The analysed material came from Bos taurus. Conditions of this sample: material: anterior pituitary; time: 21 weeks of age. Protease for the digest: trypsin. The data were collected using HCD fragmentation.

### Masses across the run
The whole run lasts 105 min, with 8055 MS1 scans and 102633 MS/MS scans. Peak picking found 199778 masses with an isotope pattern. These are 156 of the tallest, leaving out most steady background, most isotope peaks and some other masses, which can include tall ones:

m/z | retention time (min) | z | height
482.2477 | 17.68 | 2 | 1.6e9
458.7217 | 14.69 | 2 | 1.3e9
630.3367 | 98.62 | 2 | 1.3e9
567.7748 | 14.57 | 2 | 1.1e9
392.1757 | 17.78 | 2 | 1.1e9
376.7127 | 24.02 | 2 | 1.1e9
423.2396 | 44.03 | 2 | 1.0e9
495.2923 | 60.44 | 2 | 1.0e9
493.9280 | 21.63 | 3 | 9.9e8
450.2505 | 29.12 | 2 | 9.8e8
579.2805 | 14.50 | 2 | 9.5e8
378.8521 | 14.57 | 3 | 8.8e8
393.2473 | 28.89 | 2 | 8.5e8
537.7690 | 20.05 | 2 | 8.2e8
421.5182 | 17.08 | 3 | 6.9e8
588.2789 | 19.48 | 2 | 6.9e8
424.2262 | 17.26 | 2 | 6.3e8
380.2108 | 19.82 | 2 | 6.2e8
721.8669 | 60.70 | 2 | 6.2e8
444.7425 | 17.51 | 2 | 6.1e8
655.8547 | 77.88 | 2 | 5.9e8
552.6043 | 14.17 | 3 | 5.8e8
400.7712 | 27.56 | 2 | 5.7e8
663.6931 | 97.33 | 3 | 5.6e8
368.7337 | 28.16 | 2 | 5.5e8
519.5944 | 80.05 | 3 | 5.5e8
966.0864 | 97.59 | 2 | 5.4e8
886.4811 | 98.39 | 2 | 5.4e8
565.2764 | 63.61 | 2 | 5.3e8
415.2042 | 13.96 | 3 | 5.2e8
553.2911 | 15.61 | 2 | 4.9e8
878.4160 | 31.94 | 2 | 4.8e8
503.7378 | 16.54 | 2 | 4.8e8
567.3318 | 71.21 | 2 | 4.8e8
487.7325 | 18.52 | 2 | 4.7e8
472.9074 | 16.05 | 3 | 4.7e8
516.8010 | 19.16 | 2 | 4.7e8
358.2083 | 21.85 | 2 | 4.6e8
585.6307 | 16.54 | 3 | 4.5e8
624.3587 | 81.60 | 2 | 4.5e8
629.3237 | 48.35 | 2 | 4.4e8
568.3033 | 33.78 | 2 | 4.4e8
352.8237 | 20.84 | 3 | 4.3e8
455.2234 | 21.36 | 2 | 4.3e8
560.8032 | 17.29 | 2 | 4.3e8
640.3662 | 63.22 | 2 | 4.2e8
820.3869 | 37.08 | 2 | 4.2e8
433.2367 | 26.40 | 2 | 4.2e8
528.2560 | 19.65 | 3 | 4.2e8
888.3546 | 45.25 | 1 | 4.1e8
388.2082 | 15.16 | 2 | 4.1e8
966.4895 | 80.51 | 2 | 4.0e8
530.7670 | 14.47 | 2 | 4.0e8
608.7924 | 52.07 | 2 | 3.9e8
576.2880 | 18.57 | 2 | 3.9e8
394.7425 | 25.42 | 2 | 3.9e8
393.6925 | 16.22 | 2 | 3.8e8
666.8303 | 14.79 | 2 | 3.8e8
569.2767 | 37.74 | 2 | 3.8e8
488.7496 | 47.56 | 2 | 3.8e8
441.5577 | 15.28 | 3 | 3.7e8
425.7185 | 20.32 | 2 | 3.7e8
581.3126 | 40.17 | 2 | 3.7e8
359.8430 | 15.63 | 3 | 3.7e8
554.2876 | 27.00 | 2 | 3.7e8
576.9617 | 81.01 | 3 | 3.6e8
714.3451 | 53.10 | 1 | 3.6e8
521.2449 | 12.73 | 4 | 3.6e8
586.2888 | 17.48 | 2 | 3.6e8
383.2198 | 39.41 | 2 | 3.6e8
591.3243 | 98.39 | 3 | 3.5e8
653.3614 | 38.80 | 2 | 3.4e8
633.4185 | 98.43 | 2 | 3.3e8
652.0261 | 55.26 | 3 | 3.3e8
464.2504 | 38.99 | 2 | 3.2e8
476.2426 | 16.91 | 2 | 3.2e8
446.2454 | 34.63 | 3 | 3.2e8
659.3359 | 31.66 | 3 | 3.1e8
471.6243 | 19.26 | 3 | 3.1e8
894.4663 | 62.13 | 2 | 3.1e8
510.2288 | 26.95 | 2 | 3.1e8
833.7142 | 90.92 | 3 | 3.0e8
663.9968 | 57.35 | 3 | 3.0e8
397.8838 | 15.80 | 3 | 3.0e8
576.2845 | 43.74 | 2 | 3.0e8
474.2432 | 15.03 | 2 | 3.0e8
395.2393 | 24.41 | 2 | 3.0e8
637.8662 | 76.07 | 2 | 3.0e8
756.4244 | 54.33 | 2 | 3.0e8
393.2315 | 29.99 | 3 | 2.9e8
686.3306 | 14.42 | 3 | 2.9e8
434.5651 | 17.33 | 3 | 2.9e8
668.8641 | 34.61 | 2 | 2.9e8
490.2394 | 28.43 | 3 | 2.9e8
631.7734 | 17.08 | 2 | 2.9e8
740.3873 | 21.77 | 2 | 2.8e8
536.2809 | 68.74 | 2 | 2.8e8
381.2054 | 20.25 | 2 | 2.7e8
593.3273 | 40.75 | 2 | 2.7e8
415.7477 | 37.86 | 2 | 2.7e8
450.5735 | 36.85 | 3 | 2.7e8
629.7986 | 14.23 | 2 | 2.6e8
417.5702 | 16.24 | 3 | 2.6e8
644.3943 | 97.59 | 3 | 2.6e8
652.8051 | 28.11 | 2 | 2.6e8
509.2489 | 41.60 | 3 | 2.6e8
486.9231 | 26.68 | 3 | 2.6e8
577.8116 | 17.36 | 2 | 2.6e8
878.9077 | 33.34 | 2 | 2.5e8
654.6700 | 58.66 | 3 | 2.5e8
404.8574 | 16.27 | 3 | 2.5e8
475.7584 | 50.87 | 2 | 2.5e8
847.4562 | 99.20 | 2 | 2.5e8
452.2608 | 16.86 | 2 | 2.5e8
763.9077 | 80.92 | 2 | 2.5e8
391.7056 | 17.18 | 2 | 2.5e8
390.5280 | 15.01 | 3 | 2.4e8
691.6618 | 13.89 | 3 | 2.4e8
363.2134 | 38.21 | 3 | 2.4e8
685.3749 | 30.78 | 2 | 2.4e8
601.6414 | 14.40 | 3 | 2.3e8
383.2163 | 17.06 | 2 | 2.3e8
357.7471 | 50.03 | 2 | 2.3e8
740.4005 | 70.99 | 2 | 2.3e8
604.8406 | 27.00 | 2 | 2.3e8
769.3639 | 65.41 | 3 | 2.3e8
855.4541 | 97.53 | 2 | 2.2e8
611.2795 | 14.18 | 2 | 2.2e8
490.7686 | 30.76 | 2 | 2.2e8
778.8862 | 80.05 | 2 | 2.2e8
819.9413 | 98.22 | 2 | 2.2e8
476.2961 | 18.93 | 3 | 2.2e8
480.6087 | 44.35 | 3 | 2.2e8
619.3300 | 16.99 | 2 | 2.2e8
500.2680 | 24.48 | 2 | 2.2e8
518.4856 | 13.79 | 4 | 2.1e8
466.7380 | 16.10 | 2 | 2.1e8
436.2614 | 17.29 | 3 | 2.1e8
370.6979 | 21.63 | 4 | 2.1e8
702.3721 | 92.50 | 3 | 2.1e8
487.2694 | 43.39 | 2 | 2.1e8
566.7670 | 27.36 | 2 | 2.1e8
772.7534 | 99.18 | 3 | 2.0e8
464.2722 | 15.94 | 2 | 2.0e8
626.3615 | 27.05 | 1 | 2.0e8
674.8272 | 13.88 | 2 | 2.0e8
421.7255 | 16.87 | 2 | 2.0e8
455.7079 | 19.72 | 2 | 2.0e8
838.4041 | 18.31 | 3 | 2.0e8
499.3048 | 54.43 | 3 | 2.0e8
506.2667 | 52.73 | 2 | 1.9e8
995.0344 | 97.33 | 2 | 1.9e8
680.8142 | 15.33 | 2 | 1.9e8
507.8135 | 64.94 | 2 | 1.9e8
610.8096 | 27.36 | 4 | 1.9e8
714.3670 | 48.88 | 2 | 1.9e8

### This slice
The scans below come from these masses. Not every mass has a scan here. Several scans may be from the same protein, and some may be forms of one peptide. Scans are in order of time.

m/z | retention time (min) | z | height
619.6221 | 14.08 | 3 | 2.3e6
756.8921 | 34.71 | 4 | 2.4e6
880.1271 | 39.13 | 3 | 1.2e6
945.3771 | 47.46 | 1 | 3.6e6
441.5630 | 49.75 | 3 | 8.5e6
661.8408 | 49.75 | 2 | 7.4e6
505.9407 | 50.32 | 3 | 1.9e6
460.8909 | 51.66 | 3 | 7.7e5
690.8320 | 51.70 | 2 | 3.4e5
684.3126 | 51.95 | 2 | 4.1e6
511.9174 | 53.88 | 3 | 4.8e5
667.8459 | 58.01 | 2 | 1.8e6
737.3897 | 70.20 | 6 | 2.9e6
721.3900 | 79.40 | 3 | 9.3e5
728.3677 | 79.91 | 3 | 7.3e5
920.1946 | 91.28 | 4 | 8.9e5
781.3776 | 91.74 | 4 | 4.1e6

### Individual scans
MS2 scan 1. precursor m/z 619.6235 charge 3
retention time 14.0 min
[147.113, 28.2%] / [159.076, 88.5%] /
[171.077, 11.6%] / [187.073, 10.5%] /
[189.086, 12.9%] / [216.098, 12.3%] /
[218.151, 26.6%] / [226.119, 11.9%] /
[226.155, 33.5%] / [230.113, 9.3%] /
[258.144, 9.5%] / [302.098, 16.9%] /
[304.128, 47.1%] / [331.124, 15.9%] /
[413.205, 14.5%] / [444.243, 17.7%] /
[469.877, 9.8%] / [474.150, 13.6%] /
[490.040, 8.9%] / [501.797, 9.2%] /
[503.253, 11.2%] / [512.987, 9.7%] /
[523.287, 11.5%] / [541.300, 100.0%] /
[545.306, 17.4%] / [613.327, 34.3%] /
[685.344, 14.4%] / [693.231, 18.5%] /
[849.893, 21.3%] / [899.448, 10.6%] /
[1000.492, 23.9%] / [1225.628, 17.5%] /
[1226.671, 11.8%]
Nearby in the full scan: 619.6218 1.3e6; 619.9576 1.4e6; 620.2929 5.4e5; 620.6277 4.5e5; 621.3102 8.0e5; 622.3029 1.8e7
ID: SAGDGEDPKTETQPPEAK
Confidence: very high, 99%
Protein: BAG family molecular chaperone regulator 3 (BAG3, F1MIU2)
Fragment assignments: {"y1": 147.113, "y2": 218.151, "y4": 444.243, "y5": 541.300, "y8": 899.448, "y9": 1000.492, "y11": 1225.628, "y11 2+": 613.327, "y16 2+": 849.893, "b2": 159.076, "b3": 216.098, "b4": 331.124, "y5-H2O": 523.287, "internal GE": 187.073, "internal QP": 226.119, "internal PK": 226.155, "internal TQ": 230.113, "internal DGE": 302.098}

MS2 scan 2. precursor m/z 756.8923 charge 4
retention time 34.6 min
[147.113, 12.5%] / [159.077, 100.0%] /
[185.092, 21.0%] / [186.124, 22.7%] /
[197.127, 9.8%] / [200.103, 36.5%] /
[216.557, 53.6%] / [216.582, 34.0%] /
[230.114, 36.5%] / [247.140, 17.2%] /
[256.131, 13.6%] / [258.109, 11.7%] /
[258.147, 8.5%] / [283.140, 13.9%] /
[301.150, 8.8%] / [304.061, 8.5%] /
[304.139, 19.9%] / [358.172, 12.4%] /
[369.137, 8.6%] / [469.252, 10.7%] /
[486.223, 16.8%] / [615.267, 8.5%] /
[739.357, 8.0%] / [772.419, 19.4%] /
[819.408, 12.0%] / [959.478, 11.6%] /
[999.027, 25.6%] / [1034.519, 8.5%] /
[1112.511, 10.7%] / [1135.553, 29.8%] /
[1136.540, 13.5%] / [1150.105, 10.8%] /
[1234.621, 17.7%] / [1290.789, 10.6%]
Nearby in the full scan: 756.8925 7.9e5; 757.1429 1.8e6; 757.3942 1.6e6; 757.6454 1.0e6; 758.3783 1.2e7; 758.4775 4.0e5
ID: SAAQQELDGKPASPTPVIVTSQTANKEEK
Confidence: high, 90%
Protein: Coatomer subunit beta' (COPB2, P35605)
Fragment assignments: {"y1": 147.113, "y7": 819.408, "y9": 1034.519, "y10": 1135.553, "y11": 1234.621, "y14 2+": 772.419, "y19 2+": 999.027, "b2": 159.077, "b3": 230.114, "b4": 358.172, "b5": 486.223, "b6": 615.267, "y2-H2O": 258.147, "internal SP": 185.092, "internal GK": 186.124, "internal PV": 197.127, "internal AQ": 200.103, "internal PAS": 256.131, "internal QE": 258.109, "internal DGK": 301.150}

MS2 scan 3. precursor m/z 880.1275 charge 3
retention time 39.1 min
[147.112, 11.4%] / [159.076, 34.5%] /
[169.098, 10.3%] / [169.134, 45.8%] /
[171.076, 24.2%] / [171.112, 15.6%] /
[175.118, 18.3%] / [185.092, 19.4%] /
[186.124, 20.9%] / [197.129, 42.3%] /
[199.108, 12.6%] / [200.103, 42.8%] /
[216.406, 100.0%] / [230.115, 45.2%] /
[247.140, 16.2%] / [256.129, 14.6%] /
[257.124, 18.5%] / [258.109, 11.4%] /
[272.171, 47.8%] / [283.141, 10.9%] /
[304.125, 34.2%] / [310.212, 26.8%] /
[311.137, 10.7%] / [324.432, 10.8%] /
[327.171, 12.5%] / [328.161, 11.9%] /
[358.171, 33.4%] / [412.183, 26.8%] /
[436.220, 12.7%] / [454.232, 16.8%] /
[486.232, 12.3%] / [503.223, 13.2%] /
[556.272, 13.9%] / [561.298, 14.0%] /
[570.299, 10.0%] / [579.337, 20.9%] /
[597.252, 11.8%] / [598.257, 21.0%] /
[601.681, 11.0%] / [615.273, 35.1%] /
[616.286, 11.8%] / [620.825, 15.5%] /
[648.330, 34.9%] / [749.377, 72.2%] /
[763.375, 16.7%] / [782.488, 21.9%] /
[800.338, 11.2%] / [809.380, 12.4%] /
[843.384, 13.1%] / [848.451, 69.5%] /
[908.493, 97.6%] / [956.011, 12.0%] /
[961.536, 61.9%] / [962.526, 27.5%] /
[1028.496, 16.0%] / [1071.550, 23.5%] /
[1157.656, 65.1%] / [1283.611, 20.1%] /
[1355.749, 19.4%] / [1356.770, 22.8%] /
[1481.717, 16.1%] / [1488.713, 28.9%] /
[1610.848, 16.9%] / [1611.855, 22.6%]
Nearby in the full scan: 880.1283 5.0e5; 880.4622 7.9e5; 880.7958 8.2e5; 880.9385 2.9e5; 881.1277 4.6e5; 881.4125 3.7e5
Relative to scan 2, the neutral mass is about 386.18 Da lighter. Recurring here: that scan's b2, b3, b4, b5, b6 and y1. Moved by the same mass, divided by the ion's charge: that scan's y9 to 648.330 (y6 here), y10 to 749.377 (y7 here), y11 to 848.451 (y8 here), y14 2+ to 579.337 (y11 2+ here).
ID: SAAQQELDGKPASPTPVIVTSQTANK
Confidence: very high, 99%
Protein: Coatomer subunit beta' (COPB2, P35605)
Fragment assignments: {"y1": 147.112, "y5": 561.298, "y6": 648.330, "y7": 749.377, "y8": 848.451, "y9": 961.536, "y11": 1157.656, "y11 2+": 579.337, "y13": 1355.749, "y16": 1610.848, "y19 2+": 956.011, "b2": 159.076, "b3": 230.115, "b4": 358.171, "b5": 486.232, "b6": 615.273, "b8": 843.384, "b10": 1028.496, "b13": 1283.611, "b15": 1481.717, "b6-H2O": 597.252, "internal PAS": 256.129, "internal PVI": 310.212, "internal AQQ": 328.161, "internal PASPT": 454.232, "y16 iso1": 1611.855}

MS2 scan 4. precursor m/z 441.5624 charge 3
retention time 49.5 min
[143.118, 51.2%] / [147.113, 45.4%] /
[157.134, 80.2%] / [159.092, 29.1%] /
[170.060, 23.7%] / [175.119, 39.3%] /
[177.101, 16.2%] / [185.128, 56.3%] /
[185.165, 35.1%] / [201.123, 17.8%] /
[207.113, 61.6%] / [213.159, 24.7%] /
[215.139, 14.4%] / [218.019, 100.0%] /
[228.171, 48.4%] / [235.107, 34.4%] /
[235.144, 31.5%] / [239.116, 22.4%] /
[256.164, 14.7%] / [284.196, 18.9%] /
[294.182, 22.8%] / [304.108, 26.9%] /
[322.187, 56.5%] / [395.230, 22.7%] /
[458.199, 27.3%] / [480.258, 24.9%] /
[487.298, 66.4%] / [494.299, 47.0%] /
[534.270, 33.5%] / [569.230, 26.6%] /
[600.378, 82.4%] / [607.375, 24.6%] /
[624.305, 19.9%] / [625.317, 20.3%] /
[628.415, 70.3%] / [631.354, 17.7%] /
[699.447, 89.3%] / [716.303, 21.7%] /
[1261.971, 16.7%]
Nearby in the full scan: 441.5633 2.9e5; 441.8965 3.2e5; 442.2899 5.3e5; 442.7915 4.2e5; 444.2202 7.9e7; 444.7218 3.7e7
ID: THSDQFLVTFK
Confidence: very high, 99%
Protein: ATP synthase F(1) complex subunit gamma, mitochondrial (ATP5F1C, P05631)
Fragment assignments: {"y1": 147.113, "y2": 294.182, "y3": 395.230, "y4": 494.299, "y5": 607.375, "b2": 239.116, "b5": 569.230, "b6": 716.303, "y9-NH3 2+": 534.270}

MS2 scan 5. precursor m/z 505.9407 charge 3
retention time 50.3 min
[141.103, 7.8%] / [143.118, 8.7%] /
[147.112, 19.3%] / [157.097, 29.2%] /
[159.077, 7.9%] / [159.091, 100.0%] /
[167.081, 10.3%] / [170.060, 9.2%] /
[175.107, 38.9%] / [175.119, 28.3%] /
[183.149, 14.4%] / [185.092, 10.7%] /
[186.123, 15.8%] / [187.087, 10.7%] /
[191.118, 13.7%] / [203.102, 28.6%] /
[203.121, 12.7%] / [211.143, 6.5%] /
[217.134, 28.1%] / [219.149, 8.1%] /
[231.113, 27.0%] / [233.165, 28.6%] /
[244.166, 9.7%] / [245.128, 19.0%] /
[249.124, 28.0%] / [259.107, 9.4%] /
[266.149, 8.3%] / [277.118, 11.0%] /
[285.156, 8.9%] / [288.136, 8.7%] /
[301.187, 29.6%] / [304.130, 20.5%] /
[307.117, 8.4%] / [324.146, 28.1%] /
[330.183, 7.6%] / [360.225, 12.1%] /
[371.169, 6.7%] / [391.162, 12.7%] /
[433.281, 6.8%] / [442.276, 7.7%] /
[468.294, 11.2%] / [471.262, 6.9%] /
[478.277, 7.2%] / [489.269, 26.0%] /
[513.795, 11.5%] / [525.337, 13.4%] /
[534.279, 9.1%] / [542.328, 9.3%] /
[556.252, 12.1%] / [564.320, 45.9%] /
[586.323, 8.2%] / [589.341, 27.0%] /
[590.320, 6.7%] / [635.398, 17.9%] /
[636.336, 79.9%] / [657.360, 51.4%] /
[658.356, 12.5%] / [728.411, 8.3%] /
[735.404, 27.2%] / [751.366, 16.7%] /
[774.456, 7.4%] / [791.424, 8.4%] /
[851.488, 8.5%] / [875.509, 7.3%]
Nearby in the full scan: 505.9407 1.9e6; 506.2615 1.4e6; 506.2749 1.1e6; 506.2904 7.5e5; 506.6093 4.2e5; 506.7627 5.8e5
ID: TTWTASPFRPPVR
Confidence: very high, 99%
Protein: BAG family molecular chaperone regulator 3 (BAG3, F1MIU2)
Fragment assignments: {"y1": 175.119, "y3 2+": 186.123, "y4": 468.294, "y8 2+": 478.277, "y9 2+": 513.795, "y10 2+": 564.320, "y11 2+": 657.360, "b2": 203.102, "y7-NH3": 851.488, "b2-H2O": 185.092, "b3-H2O": 371.169, "a2": 175.107, "Imm-W": 159.091}

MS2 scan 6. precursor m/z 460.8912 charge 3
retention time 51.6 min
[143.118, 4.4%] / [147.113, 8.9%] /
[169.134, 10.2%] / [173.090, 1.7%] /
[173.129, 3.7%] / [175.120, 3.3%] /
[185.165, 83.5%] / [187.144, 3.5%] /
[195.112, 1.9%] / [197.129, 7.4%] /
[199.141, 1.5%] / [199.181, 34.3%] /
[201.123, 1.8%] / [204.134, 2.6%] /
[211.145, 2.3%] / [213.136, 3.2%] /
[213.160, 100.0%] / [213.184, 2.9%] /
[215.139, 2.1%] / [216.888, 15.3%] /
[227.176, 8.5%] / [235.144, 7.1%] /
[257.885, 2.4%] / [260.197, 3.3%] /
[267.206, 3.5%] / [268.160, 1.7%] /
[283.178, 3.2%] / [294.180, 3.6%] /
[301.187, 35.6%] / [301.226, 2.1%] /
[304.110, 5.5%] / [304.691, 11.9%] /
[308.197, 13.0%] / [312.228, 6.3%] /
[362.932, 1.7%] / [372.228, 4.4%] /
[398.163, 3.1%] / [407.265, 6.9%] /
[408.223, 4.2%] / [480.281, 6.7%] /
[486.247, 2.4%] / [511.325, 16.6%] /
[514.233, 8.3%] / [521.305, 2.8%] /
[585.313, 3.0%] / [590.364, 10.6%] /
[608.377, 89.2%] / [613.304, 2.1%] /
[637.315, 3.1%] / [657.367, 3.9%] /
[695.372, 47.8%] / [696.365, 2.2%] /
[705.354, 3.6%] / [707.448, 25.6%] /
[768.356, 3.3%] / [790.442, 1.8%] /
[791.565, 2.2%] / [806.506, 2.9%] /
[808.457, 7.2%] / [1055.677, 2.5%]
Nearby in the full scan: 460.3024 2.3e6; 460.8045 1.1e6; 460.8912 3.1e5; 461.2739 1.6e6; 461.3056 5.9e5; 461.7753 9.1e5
ID: NRENVMDDFLK
Confidence: high, 90%
Protein: 6-phosphofructo-2-kinase/fructose-2,6-bisphosphatase 2 (PFKFB2, P26285)
Fragment assignments: {"y1": 147.113, "y2": 260.197, "y3": 407.265, "y3 2+": 204.134, "y5": 637.315, "y6": 768.356, "b4": 514.233, "b5": 613.304}
Likely co-fragmented peptide: IVVPPLPGK [z=2] - b2 213.160, y3 301.187, b3 312.228, y5 511.325, y6 608.377, y7 707.448, y8 806.506

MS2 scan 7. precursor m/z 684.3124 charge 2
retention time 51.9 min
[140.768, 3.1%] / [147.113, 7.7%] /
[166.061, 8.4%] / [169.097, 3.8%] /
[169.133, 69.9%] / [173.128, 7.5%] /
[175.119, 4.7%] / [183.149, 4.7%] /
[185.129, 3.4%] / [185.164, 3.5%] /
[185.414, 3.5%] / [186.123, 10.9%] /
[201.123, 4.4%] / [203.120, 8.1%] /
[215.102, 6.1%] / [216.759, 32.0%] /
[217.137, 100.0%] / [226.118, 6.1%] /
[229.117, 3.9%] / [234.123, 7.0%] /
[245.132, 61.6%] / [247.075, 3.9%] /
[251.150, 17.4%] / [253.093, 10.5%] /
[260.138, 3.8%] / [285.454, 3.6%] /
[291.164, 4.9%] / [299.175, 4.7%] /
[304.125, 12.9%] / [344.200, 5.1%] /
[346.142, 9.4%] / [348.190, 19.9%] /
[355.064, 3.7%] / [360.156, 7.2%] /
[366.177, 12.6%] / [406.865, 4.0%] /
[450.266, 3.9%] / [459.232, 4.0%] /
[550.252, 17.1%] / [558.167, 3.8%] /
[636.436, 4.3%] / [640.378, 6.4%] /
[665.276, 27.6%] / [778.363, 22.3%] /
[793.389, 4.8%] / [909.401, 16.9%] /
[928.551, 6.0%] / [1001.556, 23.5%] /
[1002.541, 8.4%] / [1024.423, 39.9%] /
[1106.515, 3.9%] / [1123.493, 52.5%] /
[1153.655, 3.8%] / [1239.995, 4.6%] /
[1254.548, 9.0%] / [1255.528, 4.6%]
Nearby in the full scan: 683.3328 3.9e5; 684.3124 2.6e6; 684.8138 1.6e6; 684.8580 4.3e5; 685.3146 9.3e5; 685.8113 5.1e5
ID: IMVDMLDSDGSGK
Confidence: very high, 99%
Protein: Calpain-2 catalytic subunit (CAPN2, Q27971)
Fragment assignments: {"y1": 147.113, "y3": 291.164, "y4": 348.190, "y6": 550.252, "y7": 665.276, "y8": 778.363, "y9": 909.401, "y10": 1024.423, "y11": 1123.493, "y12": 1254.548, "b2": 245.132, "b3": 344.200, "b4": 459.232, "y2-H2O": 186.123, "a2": 217.137, "internal LD-CO": 201.123, "internal VD": 215.102, "internal LD": 229.117, "internal DM": 247.075, "internal MVD": 346.142}

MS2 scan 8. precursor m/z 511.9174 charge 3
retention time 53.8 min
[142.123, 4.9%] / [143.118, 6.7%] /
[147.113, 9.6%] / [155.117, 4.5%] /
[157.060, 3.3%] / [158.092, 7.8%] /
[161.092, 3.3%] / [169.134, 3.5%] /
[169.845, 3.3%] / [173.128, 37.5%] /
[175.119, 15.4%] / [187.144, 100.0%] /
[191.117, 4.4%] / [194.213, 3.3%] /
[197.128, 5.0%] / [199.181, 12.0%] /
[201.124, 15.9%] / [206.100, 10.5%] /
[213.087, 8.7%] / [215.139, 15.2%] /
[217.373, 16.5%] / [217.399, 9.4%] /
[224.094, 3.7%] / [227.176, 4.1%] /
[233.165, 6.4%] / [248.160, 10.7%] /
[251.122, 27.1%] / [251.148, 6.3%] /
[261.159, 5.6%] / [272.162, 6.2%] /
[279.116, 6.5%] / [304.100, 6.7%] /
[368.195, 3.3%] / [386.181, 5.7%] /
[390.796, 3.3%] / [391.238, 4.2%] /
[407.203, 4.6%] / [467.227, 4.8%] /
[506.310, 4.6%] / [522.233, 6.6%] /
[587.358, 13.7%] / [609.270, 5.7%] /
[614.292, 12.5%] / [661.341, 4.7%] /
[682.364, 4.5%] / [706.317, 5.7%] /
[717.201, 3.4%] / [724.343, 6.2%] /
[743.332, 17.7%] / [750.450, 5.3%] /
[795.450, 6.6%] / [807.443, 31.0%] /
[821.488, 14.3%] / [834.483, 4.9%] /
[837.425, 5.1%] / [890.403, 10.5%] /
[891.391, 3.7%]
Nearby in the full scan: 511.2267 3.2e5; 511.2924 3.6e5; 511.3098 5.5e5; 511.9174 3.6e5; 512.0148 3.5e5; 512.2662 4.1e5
ID: ITFHITDPSDMTR
Confidence: very high, 99%
Protein: Zinc finger protein ZPR1 (ZNF259, Q2TBX0)
Fragment assignments: {"y1": 175.119, "y3": 407.203, "y4": 522.233, "y5": 609.270, "y6": 706.317, "b2": 215.139, "y1-NH3": 158.092, "b2-H2O": 197.128, "a2": 187.144, "internal TFH": 386.181}
Likely co-fragmented peptide: MFEFYER [z=2] - b2 279.116, y3 467.227, y4 614.292, y5 743.332, y6 890.403

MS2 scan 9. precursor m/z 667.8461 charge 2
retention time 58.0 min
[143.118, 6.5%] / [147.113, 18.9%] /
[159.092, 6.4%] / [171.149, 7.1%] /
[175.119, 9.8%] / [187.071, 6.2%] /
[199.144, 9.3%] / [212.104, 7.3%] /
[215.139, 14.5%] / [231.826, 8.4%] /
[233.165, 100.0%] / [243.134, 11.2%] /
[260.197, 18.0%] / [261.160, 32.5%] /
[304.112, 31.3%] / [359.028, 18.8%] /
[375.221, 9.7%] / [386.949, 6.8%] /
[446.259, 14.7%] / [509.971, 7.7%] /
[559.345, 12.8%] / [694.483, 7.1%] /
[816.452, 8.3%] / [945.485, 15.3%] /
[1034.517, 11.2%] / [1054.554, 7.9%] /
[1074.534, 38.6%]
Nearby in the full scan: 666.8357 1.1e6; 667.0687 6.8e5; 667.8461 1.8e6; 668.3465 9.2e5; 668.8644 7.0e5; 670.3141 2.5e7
ID: FLEEQEIADLK
Confidence: very high, 99%
Protein: 6-phosphofructo-2-kinase/fructose-2,6-bisphosphatase 2 (PFKFB2, P26285)
Fragment assignments: {"y1": 147.113, "y2": 260.197, "y3": 375.221, "y4": 446.259, "y5": 559.345, "y7": 816.452, "y8": 945.485, "y9": 1074.534, "b2": 261.160, "a2": 233.165, "internal AD": 187.071, "internal LE-CO": 215.139, "internal LE": 243.134}

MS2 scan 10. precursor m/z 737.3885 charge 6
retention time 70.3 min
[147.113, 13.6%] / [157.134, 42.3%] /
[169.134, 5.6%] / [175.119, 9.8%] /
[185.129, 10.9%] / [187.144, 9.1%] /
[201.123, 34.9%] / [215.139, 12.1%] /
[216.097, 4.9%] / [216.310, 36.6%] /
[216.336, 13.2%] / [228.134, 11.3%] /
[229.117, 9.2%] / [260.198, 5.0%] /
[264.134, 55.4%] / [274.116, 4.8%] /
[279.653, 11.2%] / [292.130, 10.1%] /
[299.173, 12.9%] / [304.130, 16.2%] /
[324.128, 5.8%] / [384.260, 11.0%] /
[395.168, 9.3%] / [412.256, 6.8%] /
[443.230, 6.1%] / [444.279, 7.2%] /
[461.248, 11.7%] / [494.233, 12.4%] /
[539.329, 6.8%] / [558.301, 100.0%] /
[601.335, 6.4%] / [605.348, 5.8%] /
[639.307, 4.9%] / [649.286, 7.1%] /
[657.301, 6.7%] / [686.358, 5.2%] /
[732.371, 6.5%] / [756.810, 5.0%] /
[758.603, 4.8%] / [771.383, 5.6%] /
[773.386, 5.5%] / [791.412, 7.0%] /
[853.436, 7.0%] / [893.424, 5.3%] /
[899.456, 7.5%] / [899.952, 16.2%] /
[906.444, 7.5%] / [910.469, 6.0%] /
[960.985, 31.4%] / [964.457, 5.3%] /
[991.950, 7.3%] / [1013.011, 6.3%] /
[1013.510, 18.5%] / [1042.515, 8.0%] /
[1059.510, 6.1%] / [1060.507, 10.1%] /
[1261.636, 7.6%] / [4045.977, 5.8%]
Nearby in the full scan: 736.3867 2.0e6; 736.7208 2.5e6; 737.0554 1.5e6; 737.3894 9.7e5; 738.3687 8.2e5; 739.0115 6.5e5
ID: EGHAVYPQLRPGYIPIPVLHEGAPSRPHPVFAYSQPGTQR
Confidence: high, 90%
Protein: BAG family molecular chaperone regulator 3 (BAG3, F1MIU2)
Fragment assignments: {"y1": 175.119, "y4": 461.248, "y5": 558.301, "y5 2+": 279.653, "y6": 686.358, "y7": 773.386, "b3": 324.128, "b4": 395.168, "b5": 494.233, "b6": 657.301, "b14 2+": 791.412, "y4-H2O": 443.230}

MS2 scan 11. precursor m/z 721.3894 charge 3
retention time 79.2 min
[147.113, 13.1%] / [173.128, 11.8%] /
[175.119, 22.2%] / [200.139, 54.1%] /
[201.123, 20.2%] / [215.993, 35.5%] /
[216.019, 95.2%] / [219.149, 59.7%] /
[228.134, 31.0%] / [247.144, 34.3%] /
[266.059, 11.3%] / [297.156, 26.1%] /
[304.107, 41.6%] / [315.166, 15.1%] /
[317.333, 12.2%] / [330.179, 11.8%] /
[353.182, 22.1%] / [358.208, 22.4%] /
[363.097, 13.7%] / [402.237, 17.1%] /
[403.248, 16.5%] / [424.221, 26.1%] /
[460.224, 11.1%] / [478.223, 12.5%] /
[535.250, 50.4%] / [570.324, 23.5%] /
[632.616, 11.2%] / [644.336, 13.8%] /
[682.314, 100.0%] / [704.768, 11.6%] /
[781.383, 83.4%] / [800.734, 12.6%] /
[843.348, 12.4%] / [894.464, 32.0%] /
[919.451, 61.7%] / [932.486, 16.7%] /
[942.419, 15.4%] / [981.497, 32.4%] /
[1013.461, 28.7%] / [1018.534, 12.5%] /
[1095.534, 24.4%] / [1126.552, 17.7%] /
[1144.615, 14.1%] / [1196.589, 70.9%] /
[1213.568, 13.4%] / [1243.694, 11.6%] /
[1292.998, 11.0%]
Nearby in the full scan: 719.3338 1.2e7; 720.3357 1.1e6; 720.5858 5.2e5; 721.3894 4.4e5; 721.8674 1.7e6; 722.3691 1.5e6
ID: FKLPPGEYIVVPSTFEPNK
Confidence: high, 90%
Protein: Calpain-2 catalytic subunit (CAPN2, Q27971)
Fragment assignments: {"y1": 147.113, "y3": 358.208, "y8": 919.451, "y8 2+": 460.224, "b8": 932.486, "b11": 1243.694, "b16-NH3 2+": 894.464}
Likely co-fragmented peptide: VFTNSLVFGTSDR [z=2] - y1 175.119, b2 247.144, y4 478.223, y5 535.250, y6 682.314, y7 781.383, y9 981.497, y10 1095.534, y11 1196.589

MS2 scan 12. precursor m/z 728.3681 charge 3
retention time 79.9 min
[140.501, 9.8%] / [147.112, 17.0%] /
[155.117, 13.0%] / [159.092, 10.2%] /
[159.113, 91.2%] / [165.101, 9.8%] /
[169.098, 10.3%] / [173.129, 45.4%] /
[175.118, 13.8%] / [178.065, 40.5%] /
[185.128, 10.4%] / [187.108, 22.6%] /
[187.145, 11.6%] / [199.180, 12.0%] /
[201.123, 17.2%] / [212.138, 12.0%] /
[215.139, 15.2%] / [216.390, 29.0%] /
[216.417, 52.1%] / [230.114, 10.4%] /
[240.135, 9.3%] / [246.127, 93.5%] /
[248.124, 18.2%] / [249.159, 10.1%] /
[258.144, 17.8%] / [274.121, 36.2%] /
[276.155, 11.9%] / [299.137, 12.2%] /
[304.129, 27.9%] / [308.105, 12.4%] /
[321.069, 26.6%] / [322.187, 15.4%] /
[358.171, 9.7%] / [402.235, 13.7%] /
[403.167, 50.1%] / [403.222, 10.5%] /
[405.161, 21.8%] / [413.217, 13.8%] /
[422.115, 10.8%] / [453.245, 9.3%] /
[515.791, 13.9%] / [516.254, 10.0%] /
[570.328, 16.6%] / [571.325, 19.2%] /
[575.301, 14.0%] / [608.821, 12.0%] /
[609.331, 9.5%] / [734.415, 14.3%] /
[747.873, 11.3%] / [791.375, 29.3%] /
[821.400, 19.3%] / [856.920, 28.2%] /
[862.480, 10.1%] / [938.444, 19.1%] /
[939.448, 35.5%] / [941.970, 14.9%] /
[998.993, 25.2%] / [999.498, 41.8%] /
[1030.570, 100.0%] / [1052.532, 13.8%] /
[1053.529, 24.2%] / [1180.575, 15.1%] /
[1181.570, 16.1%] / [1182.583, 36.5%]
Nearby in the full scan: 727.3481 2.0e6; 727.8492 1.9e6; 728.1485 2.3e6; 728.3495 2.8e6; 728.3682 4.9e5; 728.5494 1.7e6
ID: SVNGLAFYDWENTELIRR
Confidence: very high, 99%
Protein: Coatomer subunit beta' (COPB2, P35605)
Fragment assignments: {"y1": 175.118, "y8": 1030.570, "y9 2+": 608.821, "y11 2+": 747.873, "y12 2+": 821.400, "y13 2+": 856.920, "y15 2+": 941.970, "y16 2+": 998.993, "b2": 187.108, "b4": 358.171, "b2-H2O": 169.098, "b5-H2O": 453.245, "a2": 159.113, "Imm-W": 159.092, "y16 2+ iso1": 999.498}
Likely co-fragmented peptide: C(cam)LELFSELAEDK [z=2] - y1 147.112, b2 274.121, y5 575.301, y7 791.375, y8 938.444, y10 1180.575

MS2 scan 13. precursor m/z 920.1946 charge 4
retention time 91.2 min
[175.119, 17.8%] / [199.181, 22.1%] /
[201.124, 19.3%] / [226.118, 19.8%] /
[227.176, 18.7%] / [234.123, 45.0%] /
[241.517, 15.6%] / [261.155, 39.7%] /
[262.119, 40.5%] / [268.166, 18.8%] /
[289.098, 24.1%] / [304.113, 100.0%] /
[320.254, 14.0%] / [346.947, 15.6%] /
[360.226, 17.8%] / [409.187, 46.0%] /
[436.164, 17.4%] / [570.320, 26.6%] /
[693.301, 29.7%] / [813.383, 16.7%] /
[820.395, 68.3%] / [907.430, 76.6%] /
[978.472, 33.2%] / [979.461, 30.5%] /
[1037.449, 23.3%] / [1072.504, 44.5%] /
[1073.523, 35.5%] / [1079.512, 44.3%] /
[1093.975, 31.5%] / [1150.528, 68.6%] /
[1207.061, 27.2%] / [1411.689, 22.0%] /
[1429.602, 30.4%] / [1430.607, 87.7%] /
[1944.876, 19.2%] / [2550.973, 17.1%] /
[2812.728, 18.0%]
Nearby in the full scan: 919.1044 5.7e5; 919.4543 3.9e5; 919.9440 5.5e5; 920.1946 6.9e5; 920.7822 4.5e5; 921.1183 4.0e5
ID: C(cam)QFGLAQ(deam)EC(cam)LHHAQDYGGLLLLATASGNASMVNK isolated at M+2
Confidence: low, 40%
Other contenders: C(cam)QFGLAQEC(cam)LHHAQ(deam)DYGGLLLLATASGNASMVNK isolated at M+2 - low, 40%; C(cam)QFGLAQEC(cam)LHHAQDYGGLLLLATASGNASMVNK isolated at M+3 - very low, 10%
Deamidation and a 13C precursor both add about 1 Da.
Protein: Coatomer subunit beta' (COPB2, P35605)
Fragment assignments (best match): {"y2": 261.155, "y3": 360.226, "y8": 820.395, "y9": 907.430, "y10": 978.472, "y11": 1079.512, "b2": 289.098, "b3": 436.164, "b18 2+": 1037.449, "b19 2+": 1093.975, "b20 2+": 1150.528, "b21 2+": 1207.061}

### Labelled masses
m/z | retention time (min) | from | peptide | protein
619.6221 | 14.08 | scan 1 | SAGDGEDPKTETQPPEAK | BAG3
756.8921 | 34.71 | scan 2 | SAAQQELDGKPASPTPVIVTSQTANKEEK | COPB2
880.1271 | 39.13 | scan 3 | SAAQQELDGKPASPTPVIVTSQTANK | COPB2
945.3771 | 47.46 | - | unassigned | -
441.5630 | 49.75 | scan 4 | THSDQFLVTFK | ATP5F1C
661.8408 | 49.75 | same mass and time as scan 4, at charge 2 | THSDQFLVTFK | ATP5F1C
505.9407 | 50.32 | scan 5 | TTWTASPFRPPVR | BAG3
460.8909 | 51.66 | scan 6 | NRENVMDDFLK | PFKFB2
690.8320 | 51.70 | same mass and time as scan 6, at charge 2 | NRENVMDDFLK | PFKFB2
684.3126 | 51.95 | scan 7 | IMVDMLDSDGSGK | CAPN2
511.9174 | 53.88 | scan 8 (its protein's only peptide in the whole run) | ITFHITDPSDMTR | ZNF259 (rests on one peptide)
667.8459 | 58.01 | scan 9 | FLEEQEIADLK | PFKFB2
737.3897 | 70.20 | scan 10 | EGHAVYPQLRPGYIPIPVLHEGAPSRPHPVFAYSQPGTQR | BAG3
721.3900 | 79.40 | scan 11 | FKLPPGEYIVVPSTFEPNK | CAPN2
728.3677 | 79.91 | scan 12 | SVNGLAFYDWENTELIRR | COPB2
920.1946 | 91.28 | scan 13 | C(cam)QFGLAQ(deam)EC(cam)LHHAQDYGGLLLLATASGNASMVNK isolated at M+2 (uncertain) | COPB2
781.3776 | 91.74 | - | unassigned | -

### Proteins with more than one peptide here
- Scans 1, 5 and 10: 3 peptides of BAG family molecular chaperone regulator 3 (BAG3, F1MIU2). These scans cover residues 83-122, 262-274 and 548-565 of its 585 residues.
- Scans 2, 3, 12 and 13: 4 peptides of Coatomer subunit beta' (COPB2, P35605). These scans cover residues 443-460, 681-714 and 847-875 of its 906 residues.
- Scans 6 and 9: 2 peptides of 6-phosphofructo-2-kinase/fructose-2,6-bisphosphatase 2 (PFKFB2, P26285). These scans cover residues 183-193 and 289-299 of its 531 residues.
- Scans 7 and 11: 2 peptides of Calpain-2 catalytic subunit (CAPN2, Q27971). These scans cover residues 475-493 and 579-591 of its 700 residues.